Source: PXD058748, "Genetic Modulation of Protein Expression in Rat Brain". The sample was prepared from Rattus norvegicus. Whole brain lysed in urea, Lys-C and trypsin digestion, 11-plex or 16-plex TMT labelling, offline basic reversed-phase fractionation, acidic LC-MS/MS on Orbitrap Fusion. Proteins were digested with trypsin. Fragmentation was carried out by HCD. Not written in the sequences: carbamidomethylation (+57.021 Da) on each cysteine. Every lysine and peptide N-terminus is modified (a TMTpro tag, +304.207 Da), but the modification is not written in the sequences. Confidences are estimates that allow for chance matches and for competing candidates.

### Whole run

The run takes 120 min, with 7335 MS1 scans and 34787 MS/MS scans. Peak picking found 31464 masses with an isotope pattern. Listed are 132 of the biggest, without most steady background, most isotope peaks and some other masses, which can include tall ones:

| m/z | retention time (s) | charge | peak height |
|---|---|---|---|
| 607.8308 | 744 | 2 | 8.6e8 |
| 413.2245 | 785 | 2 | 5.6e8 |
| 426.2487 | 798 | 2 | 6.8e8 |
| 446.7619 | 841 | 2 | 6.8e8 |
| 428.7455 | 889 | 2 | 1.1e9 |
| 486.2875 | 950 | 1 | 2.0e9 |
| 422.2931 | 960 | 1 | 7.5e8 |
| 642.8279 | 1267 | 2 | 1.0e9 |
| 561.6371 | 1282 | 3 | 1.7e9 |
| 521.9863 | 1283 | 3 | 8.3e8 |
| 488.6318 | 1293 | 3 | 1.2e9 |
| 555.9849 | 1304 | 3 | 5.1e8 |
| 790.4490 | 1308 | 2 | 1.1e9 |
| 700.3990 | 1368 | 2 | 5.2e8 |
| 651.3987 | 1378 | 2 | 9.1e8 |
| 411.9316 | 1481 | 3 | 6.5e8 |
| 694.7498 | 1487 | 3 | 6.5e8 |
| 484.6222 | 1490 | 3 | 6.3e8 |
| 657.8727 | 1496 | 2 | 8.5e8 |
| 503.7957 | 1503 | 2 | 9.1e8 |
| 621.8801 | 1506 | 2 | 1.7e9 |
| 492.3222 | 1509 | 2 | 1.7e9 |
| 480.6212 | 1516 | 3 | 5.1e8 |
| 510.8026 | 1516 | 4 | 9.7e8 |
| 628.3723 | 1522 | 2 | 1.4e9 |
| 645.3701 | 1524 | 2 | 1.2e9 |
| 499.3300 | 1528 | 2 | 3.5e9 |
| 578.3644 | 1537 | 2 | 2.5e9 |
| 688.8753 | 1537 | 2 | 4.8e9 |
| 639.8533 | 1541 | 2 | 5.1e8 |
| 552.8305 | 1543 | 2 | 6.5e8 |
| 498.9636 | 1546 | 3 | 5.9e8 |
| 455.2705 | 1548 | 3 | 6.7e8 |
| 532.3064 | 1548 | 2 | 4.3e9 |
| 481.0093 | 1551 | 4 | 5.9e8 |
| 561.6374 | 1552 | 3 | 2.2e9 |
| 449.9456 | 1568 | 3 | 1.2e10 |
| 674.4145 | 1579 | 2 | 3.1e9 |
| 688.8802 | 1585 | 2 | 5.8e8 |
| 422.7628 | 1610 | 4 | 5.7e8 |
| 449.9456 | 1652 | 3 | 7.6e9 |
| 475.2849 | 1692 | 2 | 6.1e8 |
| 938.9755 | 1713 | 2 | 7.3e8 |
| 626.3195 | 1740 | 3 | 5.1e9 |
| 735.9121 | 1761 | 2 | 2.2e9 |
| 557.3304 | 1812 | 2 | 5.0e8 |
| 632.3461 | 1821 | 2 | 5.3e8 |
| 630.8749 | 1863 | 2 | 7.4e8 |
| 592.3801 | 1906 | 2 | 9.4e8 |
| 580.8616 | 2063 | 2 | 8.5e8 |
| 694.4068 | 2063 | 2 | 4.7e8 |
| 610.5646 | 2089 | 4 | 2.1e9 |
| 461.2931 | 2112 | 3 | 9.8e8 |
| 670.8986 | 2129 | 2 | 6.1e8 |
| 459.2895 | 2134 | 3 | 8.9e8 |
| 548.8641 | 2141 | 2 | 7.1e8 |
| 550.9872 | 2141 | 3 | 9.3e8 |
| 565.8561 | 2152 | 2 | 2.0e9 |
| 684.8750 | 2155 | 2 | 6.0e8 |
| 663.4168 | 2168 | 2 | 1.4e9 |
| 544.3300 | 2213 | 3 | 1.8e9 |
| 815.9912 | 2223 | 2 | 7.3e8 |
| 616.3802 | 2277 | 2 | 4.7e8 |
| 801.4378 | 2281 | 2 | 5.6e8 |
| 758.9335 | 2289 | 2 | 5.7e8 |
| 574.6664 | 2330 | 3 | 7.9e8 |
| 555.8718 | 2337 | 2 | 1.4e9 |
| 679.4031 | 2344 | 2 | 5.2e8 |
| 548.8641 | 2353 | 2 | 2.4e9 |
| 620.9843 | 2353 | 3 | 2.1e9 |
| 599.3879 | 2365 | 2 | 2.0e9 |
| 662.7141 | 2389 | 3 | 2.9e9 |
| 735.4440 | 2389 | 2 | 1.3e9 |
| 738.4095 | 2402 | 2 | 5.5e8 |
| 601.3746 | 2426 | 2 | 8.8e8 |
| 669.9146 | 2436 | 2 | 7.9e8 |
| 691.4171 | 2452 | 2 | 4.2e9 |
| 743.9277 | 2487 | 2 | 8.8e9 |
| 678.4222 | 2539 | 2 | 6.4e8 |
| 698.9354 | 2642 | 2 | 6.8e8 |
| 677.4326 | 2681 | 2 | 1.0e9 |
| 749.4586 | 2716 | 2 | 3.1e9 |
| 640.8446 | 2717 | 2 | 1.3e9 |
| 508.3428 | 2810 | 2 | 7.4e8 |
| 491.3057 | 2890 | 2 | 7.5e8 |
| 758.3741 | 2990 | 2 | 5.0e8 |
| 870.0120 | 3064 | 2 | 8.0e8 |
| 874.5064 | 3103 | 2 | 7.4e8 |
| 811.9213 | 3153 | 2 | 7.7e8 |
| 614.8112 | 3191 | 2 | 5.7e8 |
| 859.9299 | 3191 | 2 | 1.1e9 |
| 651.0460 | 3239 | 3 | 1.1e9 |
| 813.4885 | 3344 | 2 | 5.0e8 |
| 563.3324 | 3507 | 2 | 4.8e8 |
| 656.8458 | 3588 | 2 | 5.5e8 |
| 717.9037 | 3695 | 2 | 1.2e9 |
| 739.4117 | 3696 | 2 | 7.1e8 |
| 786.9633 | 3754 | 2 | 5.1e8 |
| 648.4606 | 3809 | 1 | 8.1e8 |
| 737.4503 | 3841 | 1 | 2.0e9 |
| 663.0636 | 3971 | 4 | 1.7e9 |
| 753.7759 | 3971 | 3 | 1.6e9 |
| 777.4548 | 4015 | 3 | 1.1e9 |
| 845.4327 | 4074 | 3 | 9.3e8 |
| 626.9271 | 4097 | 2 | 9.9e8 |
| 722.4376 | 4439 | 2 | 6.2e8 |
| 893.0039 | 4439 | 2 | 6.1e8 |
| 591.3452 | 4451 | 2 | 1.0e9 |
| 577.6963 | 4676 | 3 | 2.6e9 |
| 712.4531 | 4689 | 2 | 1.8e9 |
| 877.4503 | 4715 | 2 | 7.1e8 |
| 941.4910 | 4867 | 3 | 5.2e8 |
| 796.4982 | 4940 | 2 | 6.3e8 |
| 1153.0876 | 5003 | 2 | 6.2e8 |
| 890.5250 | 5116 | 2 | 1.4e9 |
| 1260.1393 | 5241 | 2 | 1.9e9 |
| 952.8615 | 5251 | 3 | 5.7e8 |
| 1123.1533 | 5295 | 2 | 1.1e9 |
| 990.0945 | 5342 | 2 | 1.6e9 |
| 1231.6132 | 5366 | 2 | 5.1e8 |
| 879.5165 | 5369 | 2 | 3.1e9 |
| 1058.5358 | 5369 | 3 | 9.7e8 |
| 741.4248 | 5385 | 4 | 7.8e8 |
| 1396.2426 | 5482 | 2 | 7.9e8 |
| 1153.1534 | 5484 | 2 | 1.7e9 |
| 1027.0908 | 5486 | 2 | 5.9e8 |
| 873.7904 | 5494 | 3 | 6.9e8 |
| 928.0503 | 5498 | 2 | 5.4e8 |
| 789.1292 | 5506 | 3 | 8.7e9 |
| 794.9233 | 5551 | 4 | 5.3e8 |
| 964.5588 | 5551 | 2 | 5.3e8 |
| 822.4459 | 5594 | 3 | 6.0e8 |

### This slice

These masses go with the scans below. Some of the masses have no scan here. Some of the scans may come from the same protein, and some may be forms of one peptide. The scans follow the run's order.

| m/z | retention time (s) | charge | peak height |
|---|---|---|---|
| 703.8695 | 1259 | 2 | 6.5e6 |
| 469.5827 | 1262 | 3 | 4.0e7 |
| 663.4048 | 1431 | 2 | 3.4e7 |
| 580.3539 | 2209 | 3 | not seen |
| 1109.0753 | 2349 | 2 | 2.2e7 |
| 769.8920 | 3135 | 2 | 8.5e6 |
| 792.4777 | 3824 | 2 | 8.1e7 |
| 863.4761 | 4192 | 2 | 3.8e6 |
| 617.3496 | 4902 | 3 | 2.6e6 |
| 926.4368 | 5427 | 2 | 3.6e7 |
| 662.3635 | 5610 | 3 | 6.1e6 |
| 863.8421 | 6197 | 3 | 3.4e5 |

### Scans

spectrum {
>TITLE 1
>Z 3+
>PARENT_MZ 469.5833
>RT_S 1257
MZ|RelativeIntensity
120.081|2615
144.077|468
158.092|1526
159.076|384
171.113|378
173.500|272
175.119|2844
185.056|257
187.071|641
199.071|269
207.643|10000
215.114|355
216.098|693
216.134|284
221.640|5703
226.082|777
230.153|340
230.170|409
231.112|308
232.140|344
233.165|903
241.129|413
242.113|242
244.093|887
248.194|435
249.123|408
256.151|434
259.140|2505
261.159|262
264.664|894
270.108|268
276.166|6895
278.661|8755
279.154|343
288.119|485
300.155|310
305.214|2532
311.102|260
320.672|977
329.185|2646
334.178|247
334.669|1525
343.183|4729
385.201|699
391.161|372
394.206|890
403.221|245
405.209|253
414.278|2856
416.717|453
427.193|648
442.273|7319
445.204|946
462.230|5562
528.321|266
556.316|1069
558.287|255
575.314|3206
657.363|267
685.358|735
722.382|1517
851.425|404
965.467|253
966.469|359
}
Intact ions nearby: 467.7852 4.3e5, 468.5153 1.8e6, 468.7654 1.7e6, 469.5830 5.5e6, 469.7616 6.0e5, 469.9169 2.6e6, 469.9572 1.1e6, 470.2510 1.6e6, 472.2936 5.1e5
Proposed sequence: HNEFIGETR
Certainty: 99%
Next best: none found
Protein: Rabphilin-3A (Rph3a, P47709) (or a close relative)
Explained peaks:
m/z 175.119: y1
m/z 276.166: y2
m/z 405.209: y3
m/z 462.230: y4
m/z 575.314: y5
m/z 722.382: y6
m/z 851.425: y7
m/z 965.467: y8
m/z 442.273: b1
m/z 221.640: b1++
m/z 556.316: b2
m/z 278.661: b2++
m/z 685.358: b3
m/z 343.183: b3++
m/z 416.717: b4++
m/z 158.092: y1-NH3
m/z 259.140: y2-NH3
m/z 445.204: y4-NH3
m/z 558.287: y5-NH3
m/z 279.154: y5-H2O++
m/z 334.178: b3-H2O++
m/z 334.669: b3-NH3++
m/z 414.278: a1
m/z 528.321: a2
m/z 657.363: a3
m/z 159.076: int(GE-CO)
m/z 171.113: int(IG)
m/z 187.071: int(GE)
m/z 216.098: int(NE-CO)
m/z 226.082: int(NE-H2O)
m/z 233.165: int(FI-CO)
m/z 244.093: int(NE)
m/z 261.159: int(FI)
m/z 270.108: int(GET-H2O)
m/z 288.119: int(GET)
m/z 300.155: int(IGE)
m/z 391.161: int(NEF)
m/z 120.081: immonium F
m/z 305.214: intact tag

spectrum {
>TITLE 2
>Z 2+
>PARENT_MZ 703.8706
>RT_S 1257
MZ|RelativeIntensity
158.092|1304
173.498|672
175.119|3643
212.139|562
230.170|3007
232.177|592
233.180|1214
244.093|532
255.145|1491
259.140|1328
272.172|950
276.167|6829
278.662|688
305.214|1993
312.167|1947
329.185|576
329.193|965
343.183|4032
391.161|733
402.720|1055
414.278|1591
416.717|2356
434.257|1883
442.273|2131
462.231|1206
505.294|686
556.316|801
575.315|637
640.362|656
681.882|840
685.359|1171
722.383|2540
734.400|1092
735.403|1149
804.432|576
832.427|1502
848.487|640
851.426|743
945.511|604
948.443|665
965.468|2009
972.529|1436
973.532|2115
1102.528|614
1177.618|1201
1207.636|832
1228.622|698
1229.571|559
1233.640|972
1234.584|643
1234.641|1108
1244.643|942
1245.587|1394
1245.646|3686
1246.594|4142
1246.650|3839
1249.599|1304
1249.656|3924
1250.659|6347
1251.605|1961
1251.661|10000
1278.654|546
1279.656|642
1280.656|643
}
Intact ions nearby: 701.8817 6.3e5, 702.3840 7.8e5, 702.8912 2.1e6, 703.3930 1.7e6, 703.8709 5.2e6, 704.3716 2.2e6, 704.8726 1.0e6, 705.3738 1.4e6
The same neutral mass as scan 1, at another charge and at about the same time. The peaks in common include that scan's b4++, y1, y2, y4, y5, y6, y7 and y8.
Proposed sequence: HNEFIGETR
Certainty: 99%
Next best: none found
Protein: Rabphilin-3A (Rph3a, P47709) (or a close relative)
Explained peaks:
m/z 175.119: y1
m/z 276.167: y2
m/z 462.231: y4
m/z 575.315: y5
m/z 722.383: y6
m/z 851.426: y7
m/z 965.468: y8
m/z 442.273: b1
m/z 556.316: b2
m/z 685.359: b3
m/z 832.427: b4
m/z 416.717: b4++
m/z 945.511: b5
m/z 158.092: y1-NH3
m/z 259.140: y2-NH3
m/z 948.443: y8-NH3
m/z 414.278: a1
m/z 804.432: a4
m/z 391.161: int(NEF)
m/z 305.214: intact tag

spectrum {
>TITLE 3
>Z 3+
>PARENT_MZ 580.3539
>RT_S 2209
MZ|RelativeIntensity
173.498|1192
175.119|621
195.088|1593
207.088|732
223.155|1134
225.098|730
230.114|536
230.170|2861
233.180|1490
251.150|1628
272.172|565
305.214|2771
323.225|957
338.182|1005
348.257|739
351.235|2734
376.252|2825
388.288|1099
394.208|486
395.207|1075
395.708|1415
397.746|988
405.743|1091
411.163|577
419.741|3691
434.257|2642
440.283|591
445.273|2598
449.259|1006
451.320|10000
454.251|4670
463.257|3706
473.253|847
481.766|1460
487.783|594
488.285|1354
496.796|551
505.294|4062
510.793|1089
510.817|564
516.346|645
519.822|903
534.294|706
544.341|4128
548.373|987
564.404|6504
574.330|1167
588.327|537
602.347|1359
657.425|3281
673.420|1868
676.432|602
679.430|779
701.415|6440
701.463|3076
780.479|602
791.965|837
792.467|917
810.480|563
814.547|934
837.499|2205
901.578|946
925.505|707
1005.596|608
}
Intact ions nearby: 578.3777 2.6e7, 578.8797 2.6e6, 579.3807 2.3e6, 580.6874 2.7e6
Proposed sequence: EAPVHSLHLK
Certainty: 99%
Next best: none found
Protein: Adipose-secreted signaling protein (Adissp, Q4KM45)
Explained peaks:
m/z 451.320: y1
m/z 564.404: y2
m/z 701.463: y3
m/z 351.235: y3++
m/z 814.547: y4
m/z 901.578: y5
m/z 519.822: y6++
m/z 434.257: b1
m/z 505.294: b2
m/z 602.347: b3
m/z 701.415: b4
m/z 419.741: b5++
m/z 925.505: b6
m/z 463.257: b6++
m/z 588.327: b8++
m/z 510.817: y6-H2O++
m/z 454.251: b6-H2O++
m/z 510.793: b7-H2O++
m/z 673.420: a4
m/z 207.088: int(HS-H2O)
m/z 223.155: int(LH-CO)
m/z 225.098: int(HS)
m/z 251.150: int(LH)
m/z 338.182: int(HSL)
m/z 305.214: intact tag

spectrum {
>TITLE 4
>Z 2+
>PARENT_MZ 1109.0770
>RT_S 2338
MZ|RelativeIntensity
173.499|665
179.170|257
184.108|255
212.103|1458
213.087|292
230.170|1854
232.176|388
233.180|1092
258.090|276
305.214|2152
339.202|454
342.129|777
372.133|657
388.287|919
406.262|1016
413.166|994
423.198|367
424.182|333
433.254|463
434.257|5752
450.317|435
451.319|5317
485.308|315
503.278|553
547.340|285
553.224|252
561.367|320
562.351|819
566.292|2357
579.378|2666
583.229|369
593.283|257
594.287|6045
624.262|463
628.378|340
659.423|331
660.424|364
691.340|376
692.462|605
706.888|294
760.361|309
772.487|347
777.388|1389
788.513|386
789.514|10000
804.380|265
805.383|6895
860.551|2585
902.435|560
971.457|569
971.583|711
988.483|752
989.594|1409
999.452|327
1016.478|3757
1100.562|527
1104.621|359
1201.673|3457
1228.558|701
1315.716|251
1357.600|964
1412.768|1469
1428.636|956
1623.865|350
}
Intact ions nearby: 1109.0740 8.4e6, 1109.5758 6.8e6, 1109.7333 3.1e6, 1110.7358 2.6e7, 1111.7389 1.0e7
Proposed sequence: ECPNPNPDEAPLQK
Certainty: 99%
Next best: none found
Protein: Semaphorin-7A (Sema7a, A6J4Y5)
Explained peaks:
m/z 451.319: y1
m/z 579.378: y2
m/z 692.462: y3
m/z 789.514: y4
m/z 860.551: y5
m/z 989.594: y6
m/z 1104.621: y7
m/z 1201.673: y8
m/z 1315.716: y9
m/z 1412.768: y10
m/z 706.888: y10++
m/z 1623.865: y12
m/z 434.257: b1
m/z 594.287: b2
m/z 691.340: b3
m/z 805.383: b4
m/z 902.435: b5
m/z 1016.478: b6
m/z 1228.558: b8
m/z 1357.600: b9
m/z 1428.636: b10
m/z 561.367: y2-H2O
m/z 562.351: y2-NH3
m/z 772.487: y4-NH3
m/z 971.583: y6-H2O
m/z 999.452: b6-NH3
m/z 406.262: a1
m/z 566.292: a2
m/z 777.388: a4
m/z 988.483: a6
m/z 1100.562: prec-NH3++
m/z 184.108: int(PN-CO)
m/z 212.103: int(PN)
m/z 213.087: int(PD)
m/z 258.090: int(CP)
m/z 339.202: int(PLQ)
m/z 342.129: int(PDE)
m/z 372.133: int(CPN)
m/z 413.166: int(PDEA)
m/z 423.198: int(PNPN)
m/z 424.182: int(PNPD)
m/z 553.224: int(PNPDE)
m/z 624.262: int(PNPDEA)
m/z 305.214: intact tag

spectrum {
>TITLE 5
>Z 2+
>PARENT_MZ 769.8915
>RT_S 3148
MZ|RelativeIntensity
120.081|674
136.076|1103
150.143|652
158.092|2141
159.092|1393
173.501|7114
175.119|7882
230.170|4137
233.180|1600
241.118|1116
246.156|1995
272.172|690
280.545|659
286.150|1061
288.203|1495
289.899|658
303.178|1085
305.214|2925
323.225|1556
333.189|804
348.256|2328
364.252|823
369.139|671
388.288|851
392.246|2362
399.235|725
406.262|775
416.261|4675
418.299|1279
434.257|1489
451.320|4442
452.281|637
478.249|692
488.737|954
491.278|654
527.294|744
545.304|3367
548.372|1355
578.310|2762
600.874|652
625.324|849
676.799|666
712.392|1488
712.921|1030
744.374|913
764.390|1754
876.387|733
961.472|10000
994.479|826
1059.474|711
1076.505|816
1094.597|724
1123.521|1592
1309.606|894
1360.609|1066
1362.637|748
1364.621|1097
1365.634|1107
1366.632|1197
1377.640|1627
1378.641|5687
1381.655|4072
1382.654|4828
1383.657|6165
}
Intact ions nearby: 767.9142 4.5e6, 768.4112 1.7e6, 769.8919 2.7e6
Proposed sequence: SADWTEELGAR
Certainty: 99%
Next best: none found
Protein: Formin 2 (Fmn2, A0A8I6AUE2)
Explained peaks:
m/z 175.119: y1
m/z 246.156: y2
m/z 303.178: y3
m/z 416.261: y4
m/z 545.304: y5
m/z 961.472: y8
m/z 1076.505: y9
m/z 392.246: b1
m/z 578.310: b3
m/z 764.390: b4
m/z 994.479: b6
m/z 1123.521: b7
m/z 158.092: y1-NH3
m/z 286.150: y3-NH3
m/z 399.235: y4-NH3
m/z 527.294: y5-H2O
m/z 1059.474: y9-NH3
m/z 364.252: a1
m/z 159.092: immonium W
m/z 305.214: intact tag

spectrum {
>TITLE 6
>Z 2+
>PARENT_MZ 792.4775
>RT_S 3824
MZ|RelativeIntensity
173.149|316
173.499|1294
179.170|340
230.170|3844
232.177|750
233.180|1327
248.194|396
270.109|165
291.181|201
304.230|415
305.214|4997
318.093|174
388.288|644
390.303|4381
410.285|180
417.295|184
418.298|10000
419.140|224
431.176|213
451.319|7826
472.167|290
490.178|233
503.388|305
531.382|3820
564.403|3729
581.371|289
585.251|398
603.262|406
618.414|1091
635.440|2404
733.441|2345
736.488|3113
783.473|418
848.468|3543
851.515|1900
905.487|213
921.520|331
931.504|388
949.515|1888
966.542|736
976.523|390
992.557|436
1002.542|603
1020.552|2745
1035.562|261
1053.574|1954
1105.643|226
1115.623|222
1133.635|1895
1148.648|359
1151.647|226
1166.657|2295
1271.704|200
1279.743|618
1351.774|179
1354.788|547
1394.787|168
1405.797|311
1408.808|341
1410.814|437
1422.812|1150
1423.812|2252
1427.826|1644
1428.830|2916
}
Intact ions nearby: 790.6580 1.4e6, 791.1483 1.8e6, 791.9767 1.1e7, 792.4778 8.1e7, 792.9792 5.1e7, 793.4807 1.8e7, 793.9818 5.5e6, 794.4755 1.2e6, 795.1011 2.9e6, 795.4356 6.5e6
Proposed sequence: ILSDDTALK
Certainty: 99%
Next best: none found
Protein: UV excision repair protein RAD23 homolog B (Rad23b, Q4KMA2)
Explained peaks:
m/z 451.319: y1
m/z 564.403: y2
m/z 635.440: y3
m/z 736.488: y4
m/z 851.515: y5
m/z 966.542: y6
m/z 1053.574: y7
m/z 1166.657: y8
m/z 418.298: b1
m/z 531.382: b2
m/z 618.414: b3
m/z 733.441: b4
m/z 848.468: b5
m/z 949.515: b6
m/z 1020.552: b7
m/z 1133.635: b8
m/z 1035.562: y7-H2O
m/z 1148.648: y8-H2O
m/z 931.504: b6-H2O
m/z 1002.542: b7-H2O
m/z 1115.623: b8-H2O
m/z 390.303: a1
m/z 503.388: a2
m/z 921.520: a6
m/z 992.557: a7
m/z 1105.643: a8
m/z 783.473: prec-H2O++
m/z 318.093: int(SDD)
m/z 419.140: int(SDDT)
m/z 431.176: int(LSDD)
m/z 305.214: intact tag

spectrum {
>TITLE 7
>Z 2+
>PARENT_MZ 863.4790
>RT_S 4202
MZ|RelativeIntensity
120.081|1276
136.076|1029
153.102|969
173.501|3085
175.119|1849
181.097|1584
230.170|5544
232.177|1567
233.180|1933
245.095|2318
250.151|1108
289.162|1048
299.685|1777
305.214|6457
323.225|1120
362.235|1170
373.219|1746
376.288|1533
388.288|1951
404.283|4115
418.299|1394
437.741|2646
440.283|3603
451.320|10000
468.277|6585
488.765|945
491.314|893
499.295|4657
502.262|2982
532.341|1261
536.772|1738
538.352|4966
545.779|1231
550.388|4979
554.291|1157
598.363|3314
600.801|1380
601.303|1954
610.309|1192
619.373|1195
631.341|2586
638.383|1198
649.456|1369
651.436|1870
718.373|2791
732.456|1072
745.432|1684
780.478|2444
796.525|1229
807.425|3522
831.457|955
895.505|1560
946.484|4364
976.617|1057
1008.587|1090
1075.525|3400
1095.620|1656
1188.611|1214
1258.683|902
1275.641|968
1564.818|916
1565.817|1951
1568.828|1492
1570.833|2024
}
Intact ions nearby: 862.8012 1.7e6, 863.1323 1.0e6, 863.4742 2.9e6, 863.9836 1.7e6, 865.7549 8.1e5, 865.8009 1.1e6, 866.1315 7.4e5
Proposed sequence: YYSLDELSK
Certainty: 99%
Next best: none found
Protein: Serine/threonine-protein phosphatase CPPED1 (Cpped1, Q66H71)
Explained peaks:
m/z 451.320: y1
m/z 538.352: y2
m/z 651.436: y3
m/z 780.478: y4
m/z 895.505: y5
m/z 1008.587: y6
m/z 1095.620: y7
m/z 1258.683: y8
m/z 468.277: b1
m/z 631.341: b2
m/z 718.373: b3
m/z 831.457: b4
m/z 946.484: b5
m/z 1075.525: b6
m/z 1188.611: b7
m/z 1275.641: b8
m/z 440.283: a1
m/z 136.076: immonium Y
m/z 305.214: intact tag
Probably mixed in: GHVFEESQVAGTPM(+15.99)FVVK (3+, m/z 862.80): b2 499.295, y2 550.388, b3 598.363, y3 649.456, b4 745.432, y4 796.525

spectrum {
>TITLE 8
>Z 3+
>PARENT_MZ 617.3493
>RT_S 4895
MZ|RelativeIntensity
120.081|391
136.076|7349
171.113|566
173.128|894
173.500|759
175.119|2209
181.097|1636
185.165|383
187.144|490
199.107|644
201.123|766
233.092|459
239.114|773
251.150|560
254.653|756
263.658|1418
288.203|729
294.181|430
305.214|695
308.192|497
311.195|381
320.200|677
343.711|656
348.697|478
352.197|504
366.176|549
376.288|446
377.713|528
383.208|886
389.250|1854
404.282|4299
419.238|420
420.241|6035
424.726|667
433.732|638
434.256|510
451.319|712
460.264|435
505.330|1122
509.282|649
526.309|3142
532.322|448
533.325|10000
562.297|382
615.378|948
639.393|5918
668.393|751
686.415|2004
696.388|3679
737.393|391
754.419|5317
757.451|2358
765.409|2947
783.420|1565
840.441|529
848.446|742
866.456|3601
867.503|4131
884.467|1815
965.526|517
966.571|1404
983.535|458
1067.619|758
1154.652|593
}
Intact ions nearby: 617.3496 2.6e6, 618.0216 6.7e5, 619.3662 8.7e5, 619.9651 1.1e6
Proposed sequence: DIYSTVIDIHTLR
Certainty: 99%
Next best: none found
Protein: Transmembrane protein 200A (Tmem200a, D3Z9K1)
Explained peaks:
m/z 175.119: y1
m/z 288.203: y2
m/z 389.250: y3
m/z 526.309: y4
m/z 263.658: y4++
m/z 639.393: y5
m/z 320.200: y5++
m/z 754.419: y6
m/z 377.713: y6++
m/z 867.503: y7
m/z 434.256: y7++
m/z 966.571: y8
m/z 1067.619: y9
m/z 1154.652: y10
m/z 420.241: b1
m/z 533.325: b2
m/z 696.388: b3
m/z 783.420: b4
m/z 884.467: b5
m/z 983.535: b6
m/z 509.282: y4-NH3
m/z 254.653: y4-H2O++
m/z 311.195: y5-H2O++
m/z 737.393: y6-NH3
m/z 765.409: b4-H2O
m/z 866.456: b5-H2O
m/z 965.526: b6-H2O
m/z 505.330: a2
m/z 668.393: a3
m/z 173.128: int(TV-CO)
m/z 201.123: int(TV)
m/z 239.114: int(HT)
m/z 251.150: int(IH)
m/z 352.197: int(IHT)
m/z 366.176: int(DIH)
m/z 136.076: immonium Y
m/z 305.214: intact tag

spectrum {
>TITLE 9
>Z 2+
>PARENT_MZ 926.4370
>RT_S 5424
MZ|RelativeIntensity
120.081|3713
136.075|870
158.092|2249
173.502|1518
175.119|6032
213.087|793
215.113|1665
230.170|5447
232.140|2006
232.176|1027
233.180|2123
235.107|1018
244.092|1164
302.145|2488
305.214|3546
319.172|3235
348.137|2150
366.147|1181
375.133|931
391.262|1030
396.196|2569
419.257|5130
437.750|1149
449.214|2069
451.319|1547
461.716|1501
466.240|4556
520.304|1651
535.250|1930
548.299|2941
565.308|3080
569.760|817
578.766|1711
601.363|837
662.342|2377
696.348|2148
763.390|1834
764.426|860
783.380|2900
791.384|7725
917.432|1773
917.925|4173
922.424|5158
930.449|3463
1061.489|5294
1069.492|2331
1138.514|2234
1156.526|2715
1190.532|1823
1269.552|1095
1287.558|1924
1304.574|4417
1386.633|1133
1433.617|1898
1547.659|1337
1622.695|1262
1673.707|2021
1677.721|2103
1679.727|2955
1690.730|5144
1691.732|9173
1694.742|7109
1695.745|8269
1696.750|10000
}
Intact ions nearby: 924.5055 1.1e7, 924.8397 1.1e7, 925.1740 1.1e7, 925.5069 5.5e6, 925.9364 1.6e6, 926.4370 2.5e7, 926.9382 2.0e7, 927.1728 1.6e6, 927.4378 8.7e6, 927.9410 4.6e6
Proposed sequence: NENEMFSMVFSGR
Certainty: 99%
Next best: none found
Protein: V-type proton ATPase 116 kDa subunit a 1 (Atp6v0a1, P25286)
Explained peaks:
m/z 175.119: y1
m/z 232.140: y2
m/z 319.172: y3
m/z 466.240: y4
m/z 565.308: y5
m/z 696.348: y6
m/z 783.380: y7
m/z 930.449: y8
m/z 1061.489: y9
m/z 1190.532: y10
m/z 1304.574: y11
m/z 1433.617: y12
m/z 419.257: b1
m/z 548.299: b2
m/z 662.342: b3
m/z 791.384: b4
m/z 922.424: b5
m/z 1069.492: b6
m/z 1156.526: b7
m/z 1287.558: b8
m/z 1386.633: b9
m/z 158.092: y1-NH3
m/z 215.113: y2-NH3
m/z 302.145: y3-NH3
m/z 449.214: y4-NH3
m/z 1138.514: b7-H2O
m/z 1269.552: b8-H2O
m/z 391.262: a1
m/z 520.304: a2
m/z 763.390: a4
m/z 917.432: prec-H2O++
m/z 917.925: prec-NH3++
m/z 235.107: int(FS)
m/z 244.092: int(EN)
m/z 348.137: int(MFS-H2O)
m/z 366.147: int(MFS)
m/z 375.133: int(NEM)
m/z 120.081: immonium F
m/z 305.214: intact tag

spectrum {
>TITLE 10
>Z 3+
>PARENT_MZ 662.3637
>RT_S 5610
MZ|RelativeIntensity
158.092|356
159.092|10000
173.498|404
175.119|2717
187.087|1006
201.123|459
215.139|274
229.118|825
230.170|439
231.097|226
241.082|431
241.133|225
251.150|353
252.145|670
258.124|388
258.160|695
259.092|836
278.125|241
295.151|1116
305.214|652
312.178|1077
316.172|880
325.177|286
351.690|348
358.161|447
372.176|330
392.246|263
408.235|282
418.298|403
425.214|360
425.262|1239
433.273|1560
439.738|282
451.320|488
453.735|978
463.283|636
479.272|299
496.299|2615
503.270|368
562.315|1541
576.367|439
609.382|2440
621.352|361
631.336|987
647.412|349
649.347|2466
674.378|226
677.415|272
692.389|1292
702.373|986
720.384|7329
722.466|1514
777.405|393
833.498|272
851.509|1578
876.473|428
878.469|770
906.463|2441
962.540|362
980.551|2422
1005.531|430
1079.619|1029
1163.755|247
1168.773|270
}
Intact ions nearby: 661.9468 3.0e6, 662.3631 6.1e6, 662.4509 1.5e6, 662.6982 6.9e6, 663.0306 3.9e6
Proposed sequence: QESAWVEELLALHR
Certainty: 99%
Next best: none found
Protein: Ectonucleotide pyrophosphatase/phosphodiesterase family member 1 (Enpp1, Q924C3)
Explained peaks:
m/z 175.119: y1
m/z 312.178: y2
m/z 425.262: y3
m/z 496.299: y4
m/z 609.382: y5
m/z 722.466: y6
m/z 851.509: y7
m/z 980.551: y8
m/z 1079.619: y9
m/z 433.273: b1
m/z 562.315: b2
m/z 649.347: b3
m/z 720.384: b4
m/z 906.463: b5
m/z 1005.531: b6
m/z 158.092: y1-NH3
m/z 295.151: y2-NH3
m/z 408.235: y3-NH3
m/z 479.272: y4-NH3
m/z 833.498: y7-H2O
m/z 962.540: y8-H2O
m/z 631.336: b3-H2O
m/z 702.373: b4-H2O
m/z 621.352: a3
m/z 692.389: a4
m/z 878.469: a5
m/z 201.123: int(VE-CO)
m/z 229.118: int(VE)
m/z 231.097: int(EE-CO)
m/z 241.082: int(EE-H2O)
m/z 251.150: int(LH)
m/z 258.124: int(AW)
m/z 259.092: int(EE)
m/z 358.161: int(VEE)
m/z 372.176: int(EEL)
m/z 159.092: immonium W
m/z 305.214: intact tag

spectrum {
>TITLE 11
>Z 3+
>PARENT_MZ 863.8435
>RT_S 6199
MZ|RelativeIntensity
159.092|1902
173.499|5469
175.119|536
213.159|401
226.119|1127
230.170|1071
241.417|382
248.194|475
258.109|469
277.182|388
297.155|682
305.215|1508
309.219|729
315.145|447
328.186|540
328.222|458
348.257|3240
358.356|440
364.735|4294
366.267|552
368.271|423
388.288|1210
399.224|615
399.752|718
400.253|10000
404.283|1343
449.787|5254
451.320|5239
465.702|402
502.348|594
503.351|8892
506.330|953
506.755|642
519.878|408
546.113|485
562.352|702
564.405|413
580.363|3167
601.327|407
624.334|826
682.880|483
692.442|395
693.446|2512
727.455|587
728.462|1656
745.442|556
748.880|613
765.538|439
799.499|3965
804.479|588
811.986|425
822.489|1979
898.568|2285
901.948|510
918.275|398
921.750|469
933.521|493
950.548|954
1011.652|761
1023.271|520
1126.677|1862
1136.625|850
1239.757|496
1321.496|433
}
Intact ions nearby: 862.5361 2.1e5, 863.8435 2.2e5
Proposed sequence: VVPQAVLDLLTWQELEK
Certainty: 99%
Next best: none found
Protein: E3 ubiquitin-protein ligase HECTD3 (Hectd3, F1LVZ9)
Explained peaks:
m/z 451.320: y1
m/z 580.363: y2
m/z 693.446: y3
m/z 822.489: y4
m/z 950.548: y5
m/z 1136.625: y6
m/z 404.283: b1
m/z 503.351: b2
m/z 728.462: b4
m/z 799.499: b5
m/z 898.568: b6
m/z 1011.652: b7
m/z 1126.677: b8
m/z 1239.757: b9
m/z 562.352: y2-H2O
m/z 804.479: y4-H2O
m/z 933.521: y5-NH3
m/z 213.159: int(VL)
m/z 226.119: int(PQ)
m/z 258.109: int(QE)
m/z 297.155: int(PQA)
m/z 315.145: int(WQ)
m/z 328.186: int(VLD)
m/z 328.222: int(LLT)
m/z 399.224: int(AVLD)
m/z 624.334: int(PQAVLD)
m/z 159.092: immonium W
m/z 305.215: intact tag

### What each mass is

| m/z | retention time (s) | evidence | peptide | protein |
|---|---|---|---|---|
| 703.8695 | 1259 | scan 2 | HNEFIGETR | Rph3a (or a close relative) |
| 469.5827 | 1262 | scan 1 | HNEFIGETR | Rph3a (or a close relative) |
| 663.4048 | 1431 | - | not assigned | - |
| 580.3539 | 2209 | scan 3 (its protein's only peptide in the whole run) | EAPVHSLHLK | Adissp (rests on one peptide) |
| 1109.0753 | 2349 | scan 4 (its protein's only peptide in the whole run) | ECPNPNPDEAPLQK | Sema7a (rests on one peptide) |
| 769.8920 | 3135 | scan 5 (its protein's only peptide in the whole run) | SADWTEELGAR | Fmn2 (rests on one peptide) |
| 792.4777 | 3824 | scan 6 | ILSDDTALK | Rad23b |
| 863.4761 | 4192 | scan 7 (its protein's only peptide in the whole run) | YYSLDELSK | Cpped1 (rests on one peptide) |
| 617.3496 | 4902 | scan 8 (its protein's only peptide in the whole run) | DIYSTVIDIHTLR | Tmem200a (rests on one peptide) |
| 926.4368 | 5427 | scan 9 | NENEMFSMVFSGR | Atp6v0a1 |
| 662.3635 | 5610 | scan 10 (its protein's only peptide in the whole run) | QESAWVEELLALHR | Enpp1 (rests on one peptide) |
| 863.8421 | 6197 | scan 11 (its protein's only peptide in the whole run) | VVPQAVLDLLTWQELEK | Hectd3 (rests on one peptide) |